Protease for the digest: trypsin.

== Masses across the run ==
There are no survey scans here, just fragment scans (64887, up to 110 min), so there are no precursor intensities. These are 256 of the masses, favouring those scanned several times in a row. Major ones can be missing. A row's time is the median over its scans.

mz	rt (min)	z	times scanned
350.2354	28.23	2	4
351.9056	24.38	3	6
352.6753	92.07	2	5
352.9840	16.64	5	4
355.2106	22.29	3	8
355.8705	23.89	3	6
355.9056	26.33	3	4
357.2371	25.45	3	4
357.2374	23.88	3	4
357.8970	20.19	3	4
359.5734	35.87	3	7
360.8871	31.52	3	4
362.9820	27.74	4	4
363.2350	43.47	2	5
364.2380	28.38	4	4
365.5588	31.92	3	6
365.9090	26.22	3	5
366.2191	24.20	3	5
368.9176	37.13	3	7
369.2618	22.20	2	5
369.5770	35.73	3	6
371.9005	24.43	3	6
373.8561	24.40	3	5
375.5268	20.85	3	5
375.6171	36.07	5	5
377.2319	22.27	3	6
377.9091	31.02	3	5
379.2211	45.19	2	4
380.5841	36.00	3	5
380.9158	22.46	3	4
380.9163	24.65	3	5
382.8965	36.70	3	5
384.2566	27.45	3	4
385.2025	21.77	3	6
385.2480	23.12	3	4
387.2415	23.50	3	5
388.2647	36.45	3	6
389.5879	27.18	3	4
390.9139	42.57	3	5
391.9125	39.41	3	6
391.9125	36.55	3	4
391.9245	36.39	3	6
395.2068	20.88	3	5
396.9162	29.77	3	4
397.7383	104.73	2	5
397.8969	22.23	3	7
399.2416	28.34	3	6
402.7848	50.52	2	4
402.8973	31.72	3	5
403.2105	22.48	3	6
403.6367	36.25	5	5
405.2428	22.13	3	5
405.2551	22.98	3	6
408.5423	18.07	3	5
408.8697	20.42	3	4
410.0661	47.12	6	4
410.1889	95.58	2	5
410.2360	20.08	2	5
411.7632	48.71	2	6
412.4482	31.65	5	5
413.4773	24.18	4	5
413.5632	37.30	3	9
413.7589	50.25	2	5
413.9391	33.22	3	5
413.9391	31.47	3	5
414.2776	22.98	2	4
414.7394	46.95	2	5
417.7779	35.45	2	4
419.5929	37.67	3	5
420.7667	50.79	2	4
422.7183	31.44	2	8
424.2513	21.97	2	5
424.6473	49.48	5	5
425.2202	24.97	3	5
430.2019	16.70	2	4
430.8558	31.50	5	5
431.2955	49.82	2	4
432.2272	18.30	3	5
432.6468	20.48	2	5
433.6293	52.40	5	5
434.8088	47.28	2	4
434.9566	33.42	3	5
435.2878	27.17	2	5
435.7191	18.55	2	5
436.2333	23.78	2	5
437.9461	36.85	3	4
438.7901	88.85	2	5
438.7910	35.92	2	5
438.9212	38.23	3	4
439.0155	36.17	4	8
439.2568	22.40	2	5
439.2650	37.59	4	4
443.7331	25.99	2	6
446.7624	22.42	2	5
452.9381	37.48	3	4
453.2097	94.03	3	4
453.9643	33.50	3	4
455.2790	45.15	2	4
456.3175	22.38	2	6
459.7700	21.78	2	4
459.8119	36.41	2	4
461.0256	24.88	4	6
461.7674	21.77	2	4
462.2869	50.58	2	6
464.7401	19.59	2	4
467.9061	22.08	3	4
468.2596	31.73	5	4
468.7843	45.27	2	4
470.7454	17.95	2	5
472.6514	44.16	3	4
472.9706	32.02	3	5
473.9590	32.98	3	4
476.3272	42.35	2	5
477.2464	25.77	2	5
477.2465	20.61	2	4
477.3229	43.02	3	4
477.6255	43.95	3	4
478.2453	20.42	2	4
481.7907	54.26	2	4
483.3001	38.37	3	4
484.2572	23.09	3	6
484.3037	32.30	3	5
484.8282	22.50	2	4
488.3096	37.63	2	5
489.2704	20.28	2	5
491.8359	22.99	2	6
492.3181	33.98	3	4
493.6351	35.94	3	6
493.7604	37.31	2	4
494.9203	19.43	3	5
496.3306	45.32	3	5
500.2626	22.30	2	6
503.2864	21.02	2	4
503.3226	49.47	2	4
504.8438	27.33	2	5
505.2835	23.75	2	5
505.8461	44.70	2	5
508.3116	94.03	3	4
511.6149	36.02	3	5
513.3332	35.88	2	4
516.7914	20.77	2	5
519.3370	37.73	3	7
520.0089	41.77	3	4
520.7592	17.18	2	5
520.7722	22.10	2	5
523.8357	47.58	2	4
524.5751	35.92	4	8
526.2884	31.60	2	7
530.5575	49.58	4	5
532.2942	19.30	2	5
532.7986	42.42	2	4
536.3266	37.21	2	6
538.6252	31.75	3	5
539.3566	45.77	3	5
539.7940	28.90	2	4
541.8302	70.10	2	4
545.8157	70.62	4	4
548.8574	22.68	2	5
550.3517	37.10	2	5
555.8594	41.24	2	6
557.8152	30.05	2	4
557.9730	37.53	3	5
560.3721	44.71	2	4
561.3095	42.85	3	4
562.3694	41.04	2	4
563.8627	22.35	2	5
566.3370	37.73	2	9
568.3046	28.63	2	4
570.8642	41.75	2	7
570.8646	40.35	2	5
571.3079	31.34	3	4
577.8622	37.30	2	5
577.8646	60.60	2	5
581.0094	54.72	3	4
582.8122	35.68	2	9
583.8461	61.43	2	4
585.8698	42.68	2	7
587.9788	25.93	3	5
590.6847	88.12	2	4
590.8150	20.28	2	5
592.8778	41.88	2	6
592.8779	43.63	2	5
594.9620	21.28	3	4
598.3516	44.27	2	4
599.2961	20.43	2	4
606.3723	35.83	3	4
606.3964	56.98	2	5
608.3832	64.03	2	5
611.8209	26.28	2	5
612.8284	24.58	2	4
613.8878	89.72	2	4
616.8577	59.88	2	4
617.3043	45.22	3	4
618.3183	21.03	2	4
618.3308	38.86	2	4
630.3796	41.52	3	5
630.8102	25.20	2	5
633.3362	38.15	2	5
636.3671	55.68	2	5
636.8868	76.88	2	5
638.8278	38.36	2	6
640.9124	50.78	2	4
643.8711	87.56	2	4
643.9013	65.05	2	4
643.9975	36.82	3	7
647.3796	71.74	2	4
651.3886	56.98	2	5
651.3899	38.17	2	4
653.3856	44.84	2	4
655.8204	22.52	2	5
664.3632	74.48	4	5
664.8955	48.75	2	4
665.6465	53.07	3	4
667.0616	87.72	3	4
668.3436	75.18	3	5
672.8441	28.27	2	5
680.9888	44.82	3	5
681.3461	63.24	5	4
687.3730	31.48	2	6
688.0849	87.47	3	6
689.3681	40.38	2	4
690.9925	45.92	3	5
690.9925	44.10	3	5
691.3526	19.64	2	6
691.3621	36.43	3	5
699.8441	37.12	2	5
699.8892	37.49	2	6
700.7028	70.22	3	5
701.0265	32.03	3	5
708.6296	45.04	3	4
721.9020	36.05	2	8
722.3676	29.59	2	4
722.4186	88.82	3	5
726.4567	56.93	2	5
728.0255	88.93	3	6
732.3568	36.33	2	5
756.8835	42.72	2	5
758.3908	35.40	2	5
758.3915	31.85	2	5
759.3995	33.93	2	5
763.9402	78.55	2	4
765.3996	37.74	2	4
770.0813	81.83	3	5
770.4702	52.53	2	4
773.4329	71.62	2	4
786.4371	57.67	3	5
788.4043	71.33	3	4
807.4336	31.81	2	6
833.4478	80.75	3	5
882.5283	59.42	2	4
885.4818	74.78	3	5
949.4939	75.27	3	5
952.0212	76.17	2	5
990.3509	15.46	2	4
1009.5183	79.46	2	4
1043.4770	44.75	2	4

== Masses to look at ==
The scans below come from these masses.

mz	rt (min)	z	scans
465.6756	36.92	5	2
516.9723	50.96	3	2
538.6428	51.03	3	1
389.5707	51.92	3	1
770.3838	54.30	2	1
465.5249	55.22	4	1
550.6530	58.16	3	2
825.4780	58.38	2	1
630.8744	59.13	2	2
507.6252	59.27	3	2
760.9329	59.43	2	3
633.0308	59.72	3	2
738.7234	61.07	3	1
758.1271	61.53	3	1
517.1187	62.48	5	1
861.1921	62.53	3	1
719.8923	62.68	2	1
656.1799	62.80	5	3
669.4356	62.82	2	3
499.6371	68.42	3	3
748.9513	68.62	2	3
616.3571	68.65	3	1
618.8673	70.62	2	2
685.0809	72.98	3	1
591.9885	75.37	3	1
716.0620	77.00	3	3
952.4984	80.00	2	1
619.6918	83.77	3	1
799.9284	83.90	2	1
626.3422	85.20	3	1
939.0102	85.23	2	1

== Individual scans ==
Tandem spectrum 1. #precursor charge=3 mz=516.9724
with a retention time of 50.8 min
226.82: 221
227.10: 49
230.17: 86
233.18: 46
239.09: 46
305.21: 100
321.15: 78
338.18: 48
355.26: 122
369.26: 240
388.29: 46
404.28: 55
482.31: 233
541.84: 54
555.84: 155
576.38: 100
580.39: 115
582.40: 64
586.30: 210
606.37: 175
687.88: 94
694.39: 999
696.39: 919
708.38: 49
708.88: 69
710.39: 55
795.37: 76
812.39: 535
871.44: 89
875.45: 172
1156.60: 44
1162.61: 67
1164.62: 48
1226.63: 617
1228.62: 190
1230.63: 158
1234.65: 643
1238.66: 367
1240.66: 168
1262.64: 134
Interpretation: [+304.2071]-K[+304.2071]PEFTYR - very likely
Fragment ions:
- 305.21: whole tag
- 321.15: y2-NH3+
- 338.18: y2+
- 369.26: b1++
- 482.31: b3++
- 555.84: b4++
- 586.30: y4+
- 606.37: b5++
- 795.37: y6-NH3+
- 812.39: y6+

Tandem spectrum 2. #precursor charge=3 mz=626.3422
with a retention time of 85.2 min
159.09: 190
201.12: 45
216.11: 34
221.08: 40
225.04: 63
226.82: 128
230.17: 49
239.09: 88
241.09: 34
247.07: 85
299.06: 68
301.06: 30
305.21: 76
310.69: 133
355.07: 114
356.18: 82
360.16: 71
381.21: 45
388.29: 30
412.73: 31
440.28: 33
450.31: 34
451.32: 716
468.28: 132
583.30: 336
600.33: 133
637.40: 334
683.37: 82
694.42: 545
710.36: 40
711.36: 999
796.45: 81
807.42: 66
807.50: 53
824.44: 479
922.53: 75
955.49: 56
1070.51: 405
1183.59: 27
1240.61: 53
Interpretation: [+304.2071]-YDQLMDLGWK[+304.2071] - near certain
Fragment ions:
- 159.09: Imm-W
- 247.07: MD internal
- 305.21: whole tag
- 310.69: y2-NH3++
- 360.16: LMD internal
- 440.28: a1+
- 451.32: y1+
- 468.28: b1+
- 583.30: b2+
- 637.40: y2+
- 683.37: a3+
- 694.42: y3+
- 711.36: b3+
- 796.45: a4+
- 807.42: b4-NH3+
- 807.50: y4+
- 824.44: b4+
- 922.53: y5+
- 955.49: b5+
- 1070.51: b6+
- 1183.59: b7+
- 1240.61: b8+

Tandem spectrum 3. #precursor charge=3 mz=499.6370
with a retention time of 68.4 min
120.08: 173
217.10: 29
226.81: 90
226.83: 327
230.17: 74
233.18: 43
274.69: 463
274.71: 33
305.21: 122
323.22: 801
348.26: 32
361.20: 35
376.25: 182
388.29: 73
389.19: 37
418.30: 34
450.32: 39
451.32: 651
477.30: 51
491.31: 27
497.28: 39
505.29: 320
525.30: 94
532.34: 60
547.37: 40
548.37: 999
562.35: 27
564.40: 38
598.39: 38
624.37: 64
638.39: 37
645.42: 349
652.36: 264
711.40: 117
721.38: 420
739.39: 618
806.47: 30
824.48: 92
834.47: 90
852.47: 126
Interpretation: [+304.2071]-AEFSLPPK[+304.2071] - near certain
Fragment ions:
- 120.08: Imm-F
- 274.69: y2++
- 305.21: whole tag
- 323.22: y3++
- 348.26: a1+
- 376.25: b1+
- 451.32: y1+
- 477.30: a2+
- 505.29: b2+
- 548.37: y2+
- 624.37: a3+
- 645.42: y3+
- 652.36: b3+
- 711.40: a4+
- 721.38: b4-H2O+
- 739.39: b4+
- 824.48: a5+
- 834.47: b5-H2O+
- 852.47: b5+

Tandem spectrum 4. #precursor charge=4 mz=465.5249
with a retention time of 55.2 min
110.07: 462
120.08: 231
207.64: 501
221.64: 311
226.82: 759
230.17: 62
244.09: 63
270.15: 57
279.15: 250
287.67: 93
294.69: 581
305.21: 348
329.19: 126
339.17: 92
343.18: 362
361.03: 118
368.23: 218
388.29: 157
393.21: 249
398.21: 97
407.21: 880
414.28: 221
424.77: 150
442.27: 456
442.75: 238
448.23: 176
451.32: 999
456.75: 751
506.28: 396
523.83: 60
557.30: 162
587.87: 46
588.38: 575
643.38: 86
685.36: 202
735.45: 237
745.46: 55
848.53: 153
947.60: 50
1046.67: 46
Interpretation: [+304.2071]-HN[+0.9840]QQVVLFHK[+304.2071] - near certain
Fragment ions:
- 110.07: Imm-H
- 120.08: Imm-F
- 221.64: b1++
- 244.09: N[+0.9840]Q internal
- 270.15: b2-H2O++
- 279.15: b2++
- 294.69: y2++
- 305.21: whole tag
- 343.18: b3++
- 368.23: y3++
- 398.21: b4-H2O++
- 407.21: b4++
- 414.28: a1+
- 424.77: y4++
- 442.27: b1+
- 448.23: b5-NH3++
- 451.32: y1+
- 456.75: b5++
- 506.28: b6++
- 523.83: y6++
- 557.30: b2+
- 587.87: y7++
- 588.38: y2+
- 643.38: y8-NH3++
- 685.36: b3+
- 735.45: y3+
- 848.53: y4+
- 947.60: y5+
- 1046.67: y6+

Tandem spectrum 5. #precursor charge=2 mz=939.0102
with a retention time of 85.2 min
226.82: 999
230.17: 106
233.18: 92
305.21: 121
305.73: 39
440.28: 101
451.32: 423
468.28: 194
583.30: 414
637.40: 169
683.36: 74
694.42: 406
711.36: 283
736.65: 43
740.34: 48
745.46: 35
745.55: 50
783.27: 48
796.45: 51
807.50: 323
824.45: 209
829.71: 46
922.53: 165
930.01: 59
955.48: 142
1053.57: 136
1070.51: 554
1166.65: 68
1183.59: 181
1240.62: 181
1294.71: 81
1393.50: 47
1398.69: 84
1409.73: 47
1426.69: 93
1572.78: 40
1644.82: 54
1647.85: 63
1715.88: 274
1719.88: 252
Same neutral mass as scan 2, in a different charge state and at about the same time. The peaks in common include that scan's b6+, b7+, b8+, y1+, y2+, y3+, y4+ and y5+.
Interpretation: [+304.2071]-YDQLMDLGWK[+304.2071] - near certain
Fragment ions:
- 305.21: whole tag
- 440.28: a1+
- 451.32: y1+
- 468.28: b1+
- 583.30: b2+
- 637.40: y2+
- 683.36: a3+
- 694.42: y3+
- 711.36: b3+
- 796.45: a4+
- 807.50: y4+
- 824.45: b4+
- 922.53: y5+
- 930.01: prec-H2O++
- 955.48: b5+
- 1053.57: y6+
- 1070.51: b6+
- 1166.65: y7+
- 1183.59: b7+
- 1240.62: b8+
- 1294.71: y8+
- 1398.69: a9+
- 1409.73: y9+
- 1426.69: b9+

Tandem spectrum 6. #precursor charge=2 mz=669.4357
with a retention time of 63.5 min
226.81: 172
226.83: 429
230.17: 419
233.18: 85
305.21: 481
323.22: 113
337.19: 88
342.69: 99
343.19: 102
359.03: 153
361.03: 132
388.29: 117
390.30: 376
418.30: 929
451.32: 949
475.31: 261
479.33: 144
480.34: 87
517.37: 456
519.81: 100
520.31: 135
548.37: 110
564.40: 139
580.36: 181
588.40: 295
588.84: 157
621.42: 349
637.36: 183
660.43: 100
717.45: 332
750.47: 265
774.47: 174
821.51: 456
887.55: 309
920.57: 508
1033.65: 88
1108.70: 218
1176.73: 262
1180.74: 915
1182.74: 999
Interpretation: [+304.2071]-IVAEGLK[+304.2071] - near certain
Fragment ions:
- 305.21: whole tag
- 390.30: a1+
- 418.30: b1+
- 451.32: y1+
- 517.37: b2+
- 564.40: y2+
- 588.40: b3+
- 621.42: y3+
- 660.43: prec-H2O++
- 717.45: b4+
- 750.47: y4+
- 774.47: b5+
- 821.51: y5+
- 887.55: b6+
- 920.57: y6+

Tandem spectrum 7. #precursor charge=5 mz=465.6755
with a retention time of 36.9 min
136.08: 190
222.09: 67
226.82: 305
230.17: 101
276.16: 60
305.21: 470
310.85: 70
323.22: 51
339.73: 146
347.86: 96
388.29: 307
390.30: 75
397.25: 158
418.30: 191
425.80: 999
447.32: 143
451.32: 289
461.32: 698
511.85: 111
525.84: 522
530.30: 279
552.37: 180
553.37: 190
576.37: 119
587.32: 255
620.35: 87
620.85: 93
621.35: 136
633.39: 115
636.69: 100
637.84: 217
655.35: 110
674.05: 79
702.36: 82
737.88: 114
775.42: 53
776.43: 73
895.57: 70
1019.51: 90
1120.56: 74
Interpretation: [+304.2071]-LK[+304.2071]AETNEHDRAK[+304.2071] - near certain
Fragment ions:
- 226.82: y3+++
- 305.21: whole tag
- 310.85: y5+++
- 339.73: y3++
- 390.30: a1+
- 397.25: y4++
- 418.30: b1+
- 425.80: b2++
- 451.32: y1+
- 461.32: b3++
- 525.84: b4++
- 530.30: y6++
- 576.37: b5++
- 587.32: y7++
- 633.39: b6++
- 637.84: y8++
- 702.36: y9++
- 737.88: y10++

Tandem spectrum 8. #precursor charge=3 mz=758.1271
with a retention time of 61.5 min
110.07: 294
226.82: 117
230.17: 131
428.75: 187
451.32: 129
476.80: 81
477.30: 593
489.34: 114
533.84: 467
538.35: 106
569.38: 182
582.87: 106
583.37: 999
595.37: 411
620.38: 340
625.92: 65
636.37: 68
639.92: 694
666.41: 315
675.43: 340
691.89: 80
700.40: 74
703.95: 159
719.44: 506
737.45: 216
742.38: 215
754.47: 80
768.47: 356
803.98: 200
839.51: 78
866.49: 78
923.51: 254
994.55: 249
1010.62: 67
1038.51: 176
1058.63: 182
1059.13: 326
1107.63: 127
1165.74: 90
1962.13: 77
Interpretation: [+304.2071]-K[+304.2071]TDLVIAGEAAGSK[+304.2071] - near certain
Fragment ions:
- 451.32: y1+
- 477.30: b3++
- 533.84: b4++
- 538.35: y2+
- 583.37: b5++
- 595.37: y3+
- 639.92: b6++
- 666.41: y4+
- 675.43: b7++
- 703.95: b8++
- 737.45: y5+
- 768.47: b9++
- 803.98: b10++
- 839.51: b11++
- 866.49: y6+
- 923.51: y7+
- 994.55: y8+
- 1107.63: y9+
- 1165.74: b5+

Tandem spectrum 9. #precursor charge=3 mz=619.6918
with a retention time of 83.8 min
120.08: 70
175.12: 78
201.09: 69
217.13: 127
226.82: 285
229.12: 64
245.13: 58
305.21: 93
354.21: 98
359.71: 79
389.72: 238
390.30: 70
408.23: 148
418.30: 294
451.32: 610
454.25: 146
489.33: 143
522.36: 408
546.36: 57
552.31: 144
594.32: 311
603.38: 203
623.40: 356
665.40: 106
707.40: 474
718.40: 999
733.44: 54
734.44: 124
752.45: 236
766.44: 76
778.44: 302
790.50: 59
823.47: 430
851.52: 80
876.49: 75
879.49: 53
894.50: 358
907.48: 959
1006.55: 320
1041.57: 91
Interpretation: [+304.2071]-W[+31.9898]ALAEVVETAK[+304.2071] - very likely
Fragment ions:
- 201.09: AE internal
- 229.12: EV internal
- 305.21: whole tag
- 451.32: y1+
- 522.36: y2+
- 594.32: b2+
- 623.40: y3+
- 707.40: b3+
- 734.44: y4-H2O+
- 752.45: y4+
- 778.44: b4+
- 851.52: y5+
- 879.49: a5+
- 907.48: b5+
- 1006.55: b6+

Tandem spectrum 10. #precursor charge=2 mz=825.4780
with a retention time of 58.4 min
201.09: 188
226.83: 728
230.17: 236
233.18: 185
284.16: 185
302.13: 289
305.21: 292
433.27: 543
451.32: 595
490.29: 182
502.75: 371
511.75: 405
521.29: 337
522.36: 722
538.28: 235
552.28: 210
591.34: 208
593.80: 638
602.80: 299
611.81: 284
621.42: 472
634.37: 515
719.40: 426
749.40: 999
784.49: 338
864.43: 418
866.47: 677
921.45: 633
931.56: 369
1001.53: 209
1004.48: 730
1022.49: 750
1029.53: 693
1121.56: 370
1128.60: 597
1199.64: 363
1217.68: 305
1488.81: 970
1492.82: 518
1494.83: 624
Interpretation: [+304.2071]-QGTQFYVAK[+304.2071] - near certain
Fragment ions:
- 305.21: whole tag
- 433.27: b1+
- 451.32: y1+
- 490.29: b2+
- 522.36: y2+
- 591.34: b3+
- 621.42: y3+
- 719.40: b4+
- 784.49: y4+
- 866.47: b5+
- 931.56: y5+
- 1001.53: a6+
- 1029.53: b6+
- 1128.60: b7+
- 1199.64: b8+
- 1217.68: y8+

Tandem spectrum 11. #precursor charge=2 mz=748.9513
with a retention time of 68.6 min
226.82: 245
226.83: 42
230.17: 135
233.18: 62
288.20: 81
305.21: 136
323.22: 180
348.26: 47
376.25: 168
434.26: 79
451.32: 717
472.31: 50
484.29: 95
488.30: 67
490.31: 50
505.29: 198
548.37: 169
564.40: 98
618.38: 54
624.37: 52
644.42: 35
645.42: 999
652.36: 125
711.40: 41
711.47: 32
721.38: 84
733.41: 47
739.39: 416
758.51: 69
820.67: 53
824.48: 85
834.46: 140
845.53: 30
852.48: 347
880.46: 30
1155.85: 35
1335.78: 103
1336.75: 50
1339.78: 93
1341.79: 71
Same neutral mass as scan 3, in a different charge state and at about the same time. The peaks in common include scan 3's b1+, b2+, b3+, b4+, b5+, y1+, y2+ and y3+.
Interpretation: [+304.2071]-AEFSLPPK[+304.2071] - near certain
Fragment ions:
- 305.21: whole tag
- 348.26: a1+
- 376.25: b1+
- 451.32: y1+
- 488.30: y6-NH3++
- 505.29: b2+
- 548.37: y2+
- 624.37: a3+
- 645.42: y3+
- 652.36: b3+
- 711.40: a4+
- 721.38: b4-H2O+
- 739.39: b4+
- 758.51: y4+
- 824.48: a5+
- 834.46: b5-H2O+
- 845.53: y5+
- 852.48: b5+

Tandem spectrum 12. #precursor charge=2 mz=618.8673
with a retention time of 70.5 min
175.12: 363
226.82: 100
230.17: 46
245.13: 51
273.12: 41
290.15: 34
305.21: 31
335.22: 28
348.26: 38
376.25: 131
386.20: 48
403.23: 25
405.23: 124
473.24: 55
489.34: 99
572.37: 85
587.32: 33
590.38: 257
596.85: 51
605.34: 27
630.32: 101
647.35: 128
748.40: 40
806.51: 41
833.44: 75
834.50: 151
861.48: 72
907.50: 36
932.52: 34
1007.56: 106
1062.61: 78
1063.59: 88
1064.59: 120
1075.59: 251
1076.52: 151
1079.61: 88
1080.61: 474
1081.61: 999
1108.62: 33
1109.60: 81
Interpretation: [+304.2071]-ALTPFIDR - near certain
Fragment ions:
- 175.12: y1+
- 273.12: y2-NH3+
- 290.15: y2+
- 305.21: whole tag
- 348.26: a1+
- 376.25: b1+
- 386.20: y3-NH3+
- 403.23: y3+
- 473.24: PFID internal
- 489.34: b2+
- 572.37: b3-H2O+
- 590.38: b3+
- 630.32: y5-NH3+
- 647.35: y5+
- 748.40: y6+
- 806.51: a5+
- 834.50: b5+
- 861.48: y7+
- 1062.61: b7+

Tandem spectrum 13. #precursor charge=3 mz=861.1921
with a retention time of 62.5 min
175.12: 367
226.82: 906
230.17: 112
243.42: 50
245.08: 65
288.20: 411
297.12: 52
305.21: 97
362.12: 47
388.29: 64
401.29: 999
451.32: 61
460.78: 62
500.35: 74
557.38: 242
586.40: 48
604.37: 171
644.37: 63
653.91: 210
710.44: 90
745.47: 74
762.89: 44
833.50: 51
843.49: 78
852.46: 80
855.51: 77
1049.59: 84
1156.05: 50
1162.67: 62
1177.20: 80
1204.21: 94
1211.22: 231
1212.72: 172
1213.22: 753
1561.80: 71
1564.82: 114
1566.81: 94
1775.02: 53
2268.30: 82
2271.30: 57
Interpretation: [+304.2071]-AK[+304.2071]AEAQVIIEQANK[+304.2071]R - very likely
Fragment ions:
- 175.12: y1+
- 305.21: whole tag
- 460.78: y5++
- 604.37: b6++
- 653.91: b7++
- 710.44: b8++
- 843.49: y12-NH3++
- 855.51: prec-NH3+++
- 1049.59: y6+
- 1162.67: y7+
- 1204.21: b14++

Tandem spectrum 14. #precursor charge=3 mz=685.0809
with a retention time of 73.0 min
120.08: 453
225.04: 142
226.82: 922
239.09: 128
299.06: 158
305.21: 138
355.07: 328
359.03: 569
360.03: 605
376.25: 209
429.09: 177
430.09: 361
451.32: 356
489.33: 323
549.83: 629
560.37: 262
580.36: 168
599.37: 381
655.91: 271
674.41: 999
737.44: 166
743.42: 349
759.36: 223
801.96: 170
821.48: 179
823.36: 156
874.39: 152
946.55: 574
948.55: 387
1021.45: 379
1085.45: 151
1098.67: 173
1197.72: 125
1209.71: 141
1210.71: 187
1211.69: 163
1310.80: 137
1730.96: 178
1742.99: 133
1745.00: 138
Interpretation: [+304.2071]-GRLPQLEVIYEK[+304.2071] - likely / [+304.2071]-GRLPLQEVIYEK[+304.2071] - long shot
These differ by one swap of neighbours.
Fragment ions, taking the likeliest candidate:
- 305.21: whole tag
- 451.32: y1+
- 549.83: b7++
- 580.36: y2+
- 599.37: b8++
- 655.91: b9++
- 737.44: b10++
- 743.42: y3+
- 801.96: b11++
- 1098.67: b7+
- 1197.72: b8+
- 1310.80: b9+
Probably mixed in: [+304.2071]-ALANFM[+15.9949]FDSDEAM[+15.9949]VR, 3+, precursor 684.99. Ions: b2+ 489.33, b3+ 560.37, b4+ 674.41, b5+ 821.48, y7+ 823.36, y9+ 1085.45

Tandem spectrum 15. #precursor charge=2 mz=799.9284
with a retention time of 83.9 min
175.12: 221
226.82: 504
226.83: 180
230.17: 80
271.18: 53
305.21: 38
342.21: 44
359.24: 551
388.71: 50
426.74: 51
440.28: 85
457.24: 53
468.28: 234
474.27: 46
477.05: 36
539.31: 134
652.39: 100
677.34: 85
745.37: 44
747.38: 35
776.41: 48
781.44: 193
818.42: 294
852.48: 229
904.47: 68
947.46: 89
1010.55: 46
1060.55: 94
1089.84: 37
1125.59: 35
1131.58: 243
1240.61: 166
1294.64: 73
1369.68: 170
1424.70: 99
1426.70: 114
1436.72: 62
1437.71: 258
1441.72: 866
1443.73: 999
Interpretation: [+304.2071]-YALEAWSDALR - near certain
Fragment ions:
- 175.12: y1+
- 271.18: y2-NH3+
- 305.21: whole tag
- 342.21: y3-NH3+
- 359.24: y3+
- 440.28: a1+
- 457.24: y4-NH3+
- 468.28: b1+
- 474.27: y4+
- 539.31: b2+
- 652.39: b3+
- 747.38: y6+
- 781.44: b4+
- 818.42: y7+
- 852.48: b5+
- 947.46: y8+
- 1060.55: y9+
- 1125.59: b7+
- 1131.58: y10+
- 1240.61: b8+

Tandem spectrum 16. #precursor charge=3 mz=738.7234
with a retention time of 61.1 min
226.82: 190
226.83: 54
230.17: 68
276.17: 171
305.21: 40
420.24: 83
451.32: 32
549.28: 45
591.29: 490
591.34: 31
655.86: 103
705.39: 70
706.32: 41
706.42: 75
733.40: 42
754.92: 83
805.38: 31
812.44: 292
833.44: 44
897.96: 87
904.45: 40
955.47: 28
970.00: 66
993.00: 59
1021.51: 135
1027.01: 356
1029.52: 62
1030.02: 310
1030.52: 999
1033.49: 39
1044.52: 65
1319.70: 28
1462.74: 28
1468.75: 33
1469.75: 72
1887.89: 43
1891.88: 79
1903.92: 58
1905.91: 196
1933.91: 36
Interpretation: [+304.2071]-DQ[+0.9840]AEK[+304.2071]EVVDWETR - near certain
Fragment ions:
- 276.17: y2+
- 305.21: whole tag
- 420.24: b1+
- 549.28: b2+
- 591.29: y4+
- 591.34: b5++
- 655.86: b6++
- 705.39: b7++
- 706.32: y5+
- 733.40: y9++
- 754.92: b8++
- 805.38: y6+
- 812.44: b9++
- 833.44: y11++
- 897.96: y12++
- 904.45: y7+
- 970.00: b11++
- 1033.49: y8+

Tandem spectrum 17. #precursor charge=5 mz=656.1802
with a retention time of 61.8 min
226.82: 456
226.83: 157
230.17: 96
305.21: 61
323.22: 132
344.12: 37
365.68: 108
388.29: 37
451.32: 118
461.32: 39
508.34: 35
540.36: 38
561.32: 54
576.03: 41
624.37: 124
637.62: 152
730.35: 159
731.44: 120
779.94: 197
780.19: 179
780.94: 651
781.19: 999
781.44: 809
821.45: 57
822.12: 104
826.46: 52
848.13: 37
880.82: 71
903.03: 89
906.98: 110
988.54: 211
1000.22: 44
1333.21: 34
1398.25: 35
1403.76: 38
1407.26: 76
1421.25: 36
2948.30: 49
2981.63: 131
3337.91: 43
Interpretation: no reliable match

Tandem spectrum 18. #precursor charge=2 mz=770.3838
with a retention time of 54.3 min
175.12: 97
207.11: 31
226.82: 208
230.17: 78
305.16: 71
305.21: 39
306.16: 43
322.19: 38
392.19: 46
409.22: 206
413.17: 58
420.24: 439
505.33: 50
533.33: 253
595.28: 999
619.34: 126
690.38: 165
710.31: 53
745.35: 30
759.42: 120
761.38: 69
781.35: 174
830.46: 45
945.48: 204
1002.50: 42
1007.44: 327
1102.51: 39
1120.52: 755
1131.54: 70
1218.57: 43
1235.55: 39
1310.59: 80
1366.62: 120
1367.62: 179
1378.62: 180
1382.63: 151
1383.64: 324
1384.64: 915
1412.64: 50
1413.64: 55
Interpretation: [+304.2071]-DLPEADGESFR - near certain
Fragment ions:
- 175.12: y1+
- 305.16: y2-NH3+
- 305.21: whole tag
- 322.19: y2+
- 392.19: y3-NH3+
- 409.22: y3+
- 413.17: PEAD internal
- 420.24: b1+
- 505.33: a2+
- 533.33: b2+
- 595.28: y5+
- 710.31: y6+
- 759.42: b4+
- 761.38: prec-H2O++
- 781.35: y7+
- 830.46: b5+
- 945.48: b6+
- 1002.50: b7+
- 1007.44: y9+
- 1102.51: y10-H2O+
- 1120.52: y10+
- 1131.54: b8+
- 1218.57: b9+

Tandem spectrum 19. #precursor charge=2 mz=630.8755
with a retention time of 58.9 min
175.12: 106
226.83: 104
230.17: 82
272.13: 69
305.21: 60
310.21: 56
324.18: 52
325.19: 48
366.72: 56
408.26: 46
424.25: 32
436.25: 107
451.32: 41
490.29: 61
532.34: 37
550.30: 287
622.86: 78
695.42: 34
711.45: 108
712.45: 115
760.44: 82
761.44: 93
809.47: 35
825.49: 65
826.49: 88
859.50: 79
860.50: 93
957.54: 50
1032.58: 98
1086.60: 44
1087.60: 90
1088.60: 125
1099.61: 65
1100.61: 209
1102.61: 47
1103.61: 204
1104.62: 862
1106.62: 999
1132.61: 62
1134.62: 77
Interpretation: [+304.2071]-MNPIVINR - near certain
Fragment ions:
- 175.12: y1+
- 272.13: y2-NH3+
- 305.21: whole tag
- 408.26: a1+
- 436.25: b1+
- 550.30: b2+
- 711.45: y6+
- 760.44: b4+
- 825.49: y7+
- 859.50: b5+

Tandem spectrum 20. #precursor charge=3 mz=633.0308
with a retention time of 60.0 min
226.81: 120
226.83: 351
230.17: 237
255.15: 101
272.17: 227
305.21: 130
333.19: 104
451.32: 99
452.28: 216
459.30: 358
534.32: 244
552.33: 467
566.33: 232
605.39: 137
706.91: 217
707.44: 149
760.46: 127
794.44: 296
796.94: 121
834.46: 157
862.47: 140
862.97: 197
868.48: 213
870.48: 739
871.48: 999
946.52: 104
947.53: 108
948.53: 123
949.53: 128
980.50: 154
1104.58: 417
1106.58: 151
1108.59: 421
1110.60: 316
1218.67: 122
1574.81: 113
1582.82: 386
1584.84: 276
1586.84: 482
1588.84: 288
Interpretation: [+304.2071]-FNIDADK[+304.2071]VNPR - near certain
Fragment ions:
- 255.15: y2-NH3+
- 272.17: y2+
- 305.21: whole tag
- 452.28: b1+
- 459.30: y5++
- 552.33: y7++
- 566.33: b2+
- 706.91: b7++
- 794.44: b4+
- 980.50: b6+
- 1218.67: y8+

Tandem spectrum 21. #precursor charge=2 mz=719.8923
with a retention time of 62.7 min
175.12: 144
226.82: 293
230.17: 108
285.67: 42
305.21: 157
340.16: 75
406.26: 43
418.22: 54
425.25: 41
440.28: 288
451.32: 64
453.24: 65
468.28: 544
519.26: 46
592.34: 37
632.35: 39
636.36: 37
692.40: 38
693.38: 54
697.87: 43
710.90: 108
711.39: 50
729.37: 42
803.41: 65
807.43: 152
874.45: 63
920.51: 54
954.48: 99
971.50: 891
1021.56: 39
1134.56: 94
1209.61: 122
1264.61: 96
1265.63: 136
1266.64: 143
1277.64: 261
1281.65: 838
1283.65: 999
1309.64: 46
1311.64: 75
Interpretation: [+304.2071]-YPAGNITGWR - near certain
Fragment ions:
- 175.12: y1+
- 305.21: whole tag
- 340.16: PAGN internal
- 418.22: y3+
- 440.28: a1+
- 453.24: PAGNI internal
- 468.28: b1+
- 519.26: y4+
- 632.35: y5+
- 636.36: b3+
- 693.38: b4+
- 729.37: y6-NH3+
- 803.41: y7+
- 807.43: b5+
- 874.45: y8+
- 920.51: b6+
- 954.48: y9-NH3+
- 971.50: y9+
- 1021.56: b7+

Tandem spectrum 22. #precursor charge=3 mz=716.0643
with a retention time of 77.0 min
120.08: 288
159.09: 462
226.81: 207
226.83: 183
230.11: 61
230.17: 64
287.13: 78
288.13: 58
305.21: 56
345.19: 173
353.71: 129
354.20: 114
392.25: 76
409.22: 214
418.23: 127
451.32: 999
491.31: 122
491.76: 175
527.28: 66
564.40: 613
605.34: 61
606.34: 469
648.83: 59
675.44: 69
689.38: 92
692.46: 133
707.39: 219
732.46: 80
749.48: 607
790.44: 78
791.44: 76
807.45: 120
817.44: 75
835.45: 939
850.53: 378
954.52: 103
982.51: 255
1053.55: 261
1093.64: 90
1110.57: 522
Interpretation: [+304.2071]-SVDTQFAGWTGQLK[+304.2071] - near certain
Fragment ions:
- 120.08: Imm-F
- 159.09: Imm-W
- 230.11: TQ internal
- 287.13: TGQ internal
- 288.13: WT internal
- 305.21: whole tag
- 392.25: b1+
- 451.32: y1+
- 491.31: b2+
- 564.40: y2+
- 606.34: b3+
- 675.44: y3-NH3+
- 689.38: b4-H2O+
- 692.46: y3+
- 707.39: b4+
- 732.46: y4-NH3+
- 749.48: y4+
- 807.45: a5+
- 817.44: b5-H2O+
- 835.45: b5+
- 850.53: y5+
- 954.52: a6+
- 982.51: b6+
- 1053.55: b7+
- 1110.57: b8+

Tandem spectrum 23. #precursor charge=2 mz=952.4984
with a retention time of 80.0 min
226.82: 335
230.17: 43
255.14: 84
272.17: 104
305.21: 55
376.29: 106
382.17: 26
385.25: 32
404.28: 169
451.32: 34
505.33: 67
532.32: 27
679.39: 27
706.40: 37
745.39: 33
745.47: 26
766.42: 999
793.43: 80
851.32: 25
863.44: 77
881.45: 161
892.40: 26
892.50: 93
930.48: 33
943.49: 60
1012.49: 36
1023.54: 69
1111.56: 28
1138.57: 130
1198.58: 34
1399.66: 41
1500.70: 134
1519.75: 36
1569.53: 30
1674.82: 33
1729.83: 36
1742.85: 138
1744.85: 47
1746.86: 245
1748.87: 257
Interpretation: [+304.2071]-VTSNSVMN[+0.9840]SFFIPR - near certain
Fragment ions:
- 255.14: y2-NH3+
- 272.17: y2+
- 305.21: whole tag
- 376.29: a1+
- 382.17: SFF internal
- 385.25: y3+
- 404.28: b1+
- 505.33: b2+
- 532.32: y4+
- 679.39: y5+
- 706.40: b4+
- 766.42: y6+
- 793.43: b5+
- 863.44: y7-H2O+
- 881.45: y7+
- 892.50: b6+
- 943.49: prec-H2O++
- 1012.49: y8+
- 1023.54: b7+
- 1111.56: y9+
- 1138.57: b8+
- 1198.58: y10+
- 1399.66: y12+
- 1500.70: y13+
- 1519.75: b11+

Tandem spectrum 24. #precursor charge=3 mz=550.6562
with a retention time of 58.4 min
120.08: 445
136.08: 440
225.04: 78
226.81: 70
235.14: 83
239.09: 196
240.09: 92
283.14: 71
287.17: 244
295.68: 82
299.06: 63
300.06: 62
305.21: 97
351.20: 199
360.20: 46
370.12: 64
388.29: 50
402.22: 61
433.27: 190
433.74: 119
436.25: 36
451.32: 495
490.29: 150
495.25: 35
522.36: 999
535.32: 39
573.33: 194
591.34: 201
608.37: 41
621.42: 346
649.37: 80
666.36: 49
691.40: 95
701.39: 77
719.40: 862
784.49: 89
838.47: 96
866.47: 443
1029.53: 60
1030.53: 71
Same neutral mass as scan 10, at another charge and at about the same time. Recurring here: scan 10's b3+, b4+, b5+, b6+, y1+, y2+, y3+ and y4+.
Interpretation: [+304.2071]-QGTQFYVAK[+304.2071] - near certain
Fragment ions:
- 120.08: Imm-F
- 136.08: Imm-Y
- 305.21: whole tag
- 433.27: b1+
- 451.32: y1+
- 490.29: b2+
- 522.36: y2+
- 573.33: b3-H2O+
- 591.34: b3+
- 621.42: y3+
- 691.40: a4+
- 701.39: b4-H2O+
- 719.40: b4+
- 784.49: y4+
- 838.47: a5+
- 866.47: b5+
- 1029.53: b6+
- 1030.53: b6+ isotope

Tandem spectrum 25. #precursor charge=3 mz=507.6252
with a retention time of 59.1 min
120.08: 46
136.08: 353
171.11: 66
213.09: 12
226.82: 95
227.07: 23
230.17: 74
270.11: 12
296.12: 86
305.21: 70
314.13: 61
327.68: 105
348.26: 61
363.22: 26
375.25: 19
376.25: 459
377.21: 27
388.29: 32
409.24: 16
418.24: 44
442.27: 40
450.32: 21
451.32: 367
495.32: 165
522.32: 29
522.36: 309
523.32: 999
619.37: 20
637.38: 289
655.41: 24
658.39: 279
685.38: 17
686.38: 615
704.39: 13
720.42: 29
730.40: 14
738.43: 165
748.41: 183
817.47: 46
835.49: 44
Interpretation: [+304.2071]-AFYPTDAK[+304.2071] - near certain
Fragment ions:
- 120.08: Imm-F
- 136.08: Imm-Y
- 296.12: PTD-H2O internal
- 305.21: whole tag
- 314.13: PTD internal
- 348.26: a1+
- 376.25: b1+
- 409.24: y5-H2O++
- 418.24: y5++
- 451.32: y1+
- 495.32: a2+
- 522.36: y2+
- 523.32: b2+
- 619.37: y3-H2O+
- 637.38: y3+
- 658.39: a3+
- 686.38: b3+
- 720.42: y4-H2O+
- 738.43: y4+
- 817.47: y5-H2O+
- 835.49: y5+

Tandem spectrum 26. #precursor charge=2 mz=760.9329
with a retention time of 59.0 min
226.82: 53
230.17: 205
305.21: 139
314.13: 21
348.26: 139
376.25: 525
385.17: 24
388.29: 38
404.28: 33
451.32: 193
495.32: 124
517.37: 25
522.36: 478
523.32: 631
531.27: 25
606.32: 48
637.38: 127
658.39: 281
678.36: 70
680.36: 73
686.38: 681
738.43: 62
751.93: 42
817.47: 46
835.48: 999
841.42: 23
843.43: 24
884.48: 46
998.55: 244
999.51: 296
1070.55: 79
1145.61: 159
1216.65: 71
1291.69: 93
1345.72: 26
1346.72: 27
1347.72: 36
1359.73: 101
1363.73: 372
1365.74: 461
Same neutral mass as scan 25, in a different charge state and at about the same time. Shared peaks include that scan's b1+, b2+, b3+, y1+, y2+, y3+, y4+ and y5+.
Interpretation: [+304.2071]-AFYPTDAK[+304.2071] - near certain
Fragment ions:
- 305.21: whole tag
- 314.13: PTD internal
- 348.26: a1+
- 376.25: b1+
- 385.17: PTDA internal
- 451.32: y1+
- 495.32: a2+
- 522.36: y2+
- 523.32: b2+
- 637.38: y3+
- 658.39: a3+
- 686.38: b3+
- 738.43: y4+
- 751.93: prec-H2O++
- 817.47: y5-H2O+
- 835.48: y5+
- 884.48: b5+
- 998.55: y6+
- 999.51: b6+
- 1070.55: b7+
- 1145.61: y7+

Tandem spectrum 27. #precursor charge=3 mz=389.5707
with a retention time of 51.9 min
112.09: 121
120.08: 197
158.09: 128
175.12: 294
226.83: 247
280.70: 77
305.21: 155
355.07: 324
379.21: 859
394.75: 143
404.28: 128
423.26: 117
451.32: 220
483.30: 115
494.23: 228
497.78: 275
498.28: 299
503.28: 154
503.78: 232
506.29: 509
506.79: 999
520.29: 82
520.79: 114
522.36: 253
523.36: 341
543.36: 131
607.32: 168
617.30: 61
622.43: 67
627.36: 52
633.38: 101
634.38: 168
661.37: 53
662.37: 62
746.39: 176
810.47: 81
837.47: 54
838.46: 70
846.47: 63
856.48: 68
Interpretation: [+304.2071]-VRIDGFR - near certain
Fragment ions:
- 112.09: Imm-R-NH3
- 120.08: Imm-F
- 158.09: y1-NH3+
- 175.12: y1+
- 280.70: b2++
- 305.21: whole tag
- 379.21: y3+
- 394.75: b4++
- 404.28: b1+
- 423.26: b5++
- 494.23: y4+
- 543.36: b2-NH3+
- 607.32: y5+
- 746.39: y6-NH3+

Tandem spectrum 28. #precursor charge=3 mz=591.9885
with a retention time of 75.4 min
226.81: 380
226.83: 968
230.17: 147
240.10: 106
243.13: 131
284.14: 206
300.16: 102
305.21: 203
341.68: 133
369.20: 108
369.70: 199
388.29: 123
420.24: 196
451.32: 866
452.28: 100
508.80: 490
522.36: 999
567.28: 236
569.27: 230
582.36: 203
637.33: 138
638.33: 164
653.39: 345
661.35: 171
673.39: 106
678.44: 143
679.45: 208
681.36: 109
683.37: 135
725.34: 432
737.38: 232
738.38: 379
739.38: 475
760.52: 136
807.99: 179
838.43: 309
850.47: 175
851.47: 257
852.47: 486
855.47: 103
Interpretation: [+304.2071]-M[+15.9949]GTDLPWAMK[+304.2071] - near certain
Fragment ions:
- 305.21: whole tag
- 420.24: y4++
- 451.32: y1+
- 582.36: y2+
- 653.39: y3+
- 661.35: b4-CH4SO+
- 725.34: b4+
- 838.43: b5+

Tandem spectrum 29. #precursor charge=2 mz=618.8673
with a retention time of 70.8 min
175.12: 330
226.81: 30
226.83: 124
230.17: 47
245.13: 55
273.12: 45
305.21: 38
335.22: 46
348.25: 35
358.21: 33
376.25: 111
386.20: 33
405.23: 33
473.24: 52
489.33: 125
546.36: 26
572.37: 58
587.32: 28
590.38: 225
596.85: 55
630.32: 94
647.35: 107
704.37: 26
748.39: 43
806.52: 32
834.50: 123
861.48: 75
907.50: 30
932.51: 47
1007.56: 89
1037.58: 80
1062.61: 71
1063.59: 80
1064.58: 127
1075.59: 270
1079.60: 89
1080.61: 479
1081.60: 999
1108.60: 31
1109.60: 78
Same precursor as scan 12 and at about the same time. Shared peaks include that scan's b2+, b3+, b5+, b7+, y1+, y5+, y6+ and y7+.
Interpretation: [+304.2071]-ALTPFIDR - very likely
Fragment ions:
- 175.12: y1+
- 273.12: y2-NH3+
- 305.21: whole tag
- 348.25: a1+
- 358.21: PFI internal
- 376.25: b1+
- 386.20: y3-NH3+
- 473.24: PFID internal
- 489.33: b2+
- 572.37: b3-H2O+
- 590.38: b3+
- 630.32: y5-NH3+
- 647.35: y5+
- 748.39: y6+
- 834.50: b5+
- 861.48: y7+
- 1062.61: b7+

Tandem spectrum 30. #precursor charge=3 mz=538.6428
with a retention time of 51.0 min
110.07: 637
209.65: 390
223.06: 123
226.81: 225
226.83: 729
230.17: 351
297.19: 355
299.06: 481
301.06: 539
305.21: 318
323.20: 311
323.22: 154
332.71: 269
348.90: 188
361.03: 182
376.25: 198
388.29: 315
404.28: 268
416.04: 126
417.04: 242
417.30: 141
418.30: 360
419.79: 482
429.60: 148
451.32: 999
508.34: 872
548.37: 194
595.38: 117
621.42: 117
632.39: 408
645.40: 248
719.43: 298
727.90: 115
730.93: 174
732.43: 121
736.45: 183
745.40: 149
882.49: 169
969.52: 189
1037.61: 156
Interpretation: [+304.2071]-VLDSYSHGK[+304.2071] - near certain
Fragment ions:
- 110.07: Imm-H
- 305.21: whole tag
- 323.20: y3++
- 404.28: b1+
- 451.32: y1+
- 508.34: y2+
- 632.39: b3+
- 645.40: y3+
- 719.43: b4+
- 732.43: y4+
- 882.49: b5+
- 969.52: b6+

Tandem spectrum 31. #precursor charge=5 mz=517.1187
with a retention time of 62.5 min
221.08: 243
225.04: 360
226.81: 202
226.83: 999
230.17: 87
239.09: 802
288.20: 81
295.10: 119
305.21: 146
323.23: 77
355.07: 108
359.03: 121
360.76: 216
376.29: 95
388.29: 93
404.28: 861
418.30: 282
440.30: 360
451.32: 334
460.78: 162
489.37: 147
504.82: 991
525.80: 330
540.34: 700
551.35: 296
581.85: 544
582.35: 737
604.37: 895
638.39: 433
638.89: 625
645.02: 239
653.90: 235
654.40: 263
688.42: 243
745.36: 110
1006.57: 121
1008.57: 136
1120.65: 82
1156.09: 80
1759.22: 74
The same neutral mass as scan 13, in a different charge state and at about the same time. The peaks in common include scan 13's b6++, b7++ and y5++.
Interpretation: [+304.2071]-AK[+304.2071]AEAQVIIEQANK[+304.2071]R - near certain
Fragment ions:
- 305.21: whole tag
- 440.30: b3++
- 460.78: y5++
- 504.82: b4++
- 540.34: b5++
- 581.85: y7++
- 582.35: y7++ isotope
- 604.37: b6++
- 638.39: y8++
- 638.89: y8++ isotope
- 653.90: b7++
- 654.40: b7++ isotope

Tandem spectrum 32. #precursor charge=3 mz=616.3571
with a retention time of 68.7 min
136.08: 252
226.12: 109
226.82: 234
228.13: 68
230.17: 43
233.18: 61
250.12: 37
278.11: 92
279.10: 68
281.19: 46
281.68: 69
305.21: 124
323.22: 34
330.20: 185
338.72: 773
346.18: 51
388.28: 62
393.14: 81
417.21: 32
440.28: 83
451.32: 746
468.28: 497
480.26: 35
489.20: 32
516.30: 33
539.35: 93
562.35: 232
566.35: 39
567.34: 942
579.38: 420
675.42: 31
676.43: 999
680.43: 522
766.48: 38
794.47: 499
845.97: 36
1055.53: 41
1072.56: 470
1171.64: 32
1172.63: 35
Interpretation: [+304.2071]-YVLNYDVPQK[+304.2071] - near certain
Fragment ions:
- 136.08: Imm-Y
- 226.12: PQ internal
- 228.13: LN internal
- 250.12: NY-CO internal
- 278.11: NY internal
- 279.10: YD internal
- 281.68: y2-NH3++
- 305.21: whole tag
- 330.20: y3-NH3++
- 338.72: y3++
- 393.14: NYD internal
- 440.28: a1+
- 451.32: y1+
- 468.28: b1+
- 539.35: a2+
- 562.35: y2-NH3+
- 567.34: b2+
- 579.38: y2+
- 676.43: y3+
- 680.43: b3+
- 766.48: a4+
- 794.47: b4+
- 1055.53: b6-NH3+
- 1072.56: b6+
- 1171.64: b7+
- 1172.63: b7+ isotope

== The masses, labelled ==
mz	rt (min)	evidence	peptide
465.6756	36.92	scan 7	[+304.2071]-LK[+304.2071]AETNEHDRAK[+304.2071]
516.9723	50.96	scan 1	[+304.2071]-K[+304.2071]PEFTYR
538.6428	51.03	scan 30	[+304.2071]-VLDSYSHGK[+304.2071]
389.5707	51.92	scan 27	[+304.2071]-VRIDGFR
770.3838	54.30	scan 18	[+304.2071]-DLPEADGESFR
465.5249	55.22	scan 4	[+304.2071]-HN[+0.9840]QQVVLFHK[+304.2071]
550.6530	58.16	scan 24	[+304.2071]-QGTQFYVAK[+304.2071]
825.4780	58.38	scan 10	[+304.2071]-QGTQFYVAK[+304.2071]
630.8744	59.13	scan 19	[+304.2071]-MNPIVINR
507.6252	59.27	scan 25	[+304.2071]-AFYPTDAK[+304.2071]
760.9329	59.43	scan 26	[+304.2071]-AFYPTDAK[+304.2071]
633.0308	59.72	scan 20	[+304.2071]-FNIDADK[+304.2071]VNPR
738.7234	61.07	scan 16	[+304.2071]-DQ[+0.9840]AEK[+304.2071]EVVDWETR
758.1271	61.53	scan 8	[+304.2071]-K[+304.2071]TDLVIAGEAAGSK[+304.2071]
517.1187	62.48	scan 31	[+304.2071]-AK[+304.2071]AEAQVIIEQANK[+304.2071]R
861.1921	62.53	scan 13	[+304.2071]-AK[+304.2071]AEAQVIIEQANK[+304.2071]R
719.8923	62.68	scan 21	[+304.2071]-YPAGNITGWR
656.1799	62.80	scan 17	unknown
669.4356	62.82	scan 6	[+304.2071]-IVAEGLK[+304.2071]
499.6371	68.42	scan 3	[+304.2071]-AEFSLPPK[+304.2071]
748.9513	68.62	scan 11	[+304.2071]-AEFSLPPK[+304.2071]
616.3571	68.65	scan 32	[+304.2071]-YVLNYDVPQK[+304.2071]
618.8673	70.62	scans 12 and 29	[+304.2071]-ALTPFIDR
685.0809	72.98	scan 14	[+304.2071]-GRLPQLEVIYEK[+304.2071] (uncertain)
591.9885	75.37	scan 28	[+304.2071]-M[+15.9949]GTDLPWAMK[+304.2071]
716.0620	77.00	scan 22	[+304.2071]-SVDTQFAGWTGQLK[+304.2071]
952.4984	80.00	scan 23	[+304.2071]-VTSNSVMN[+0.9840]SFFIPR
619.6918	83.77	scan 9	[+304.2071]-W[+31.9898]ALAEVVETAK[+304.2071]
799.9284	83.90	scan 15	[+304.2071]-YALEAWSDALR
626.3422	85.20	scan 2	[+304.2071]-YDQLMDLGWK[+304.2071]
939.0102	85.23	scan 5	[+304.2071]-YDQLMDLGWK[+304.2071]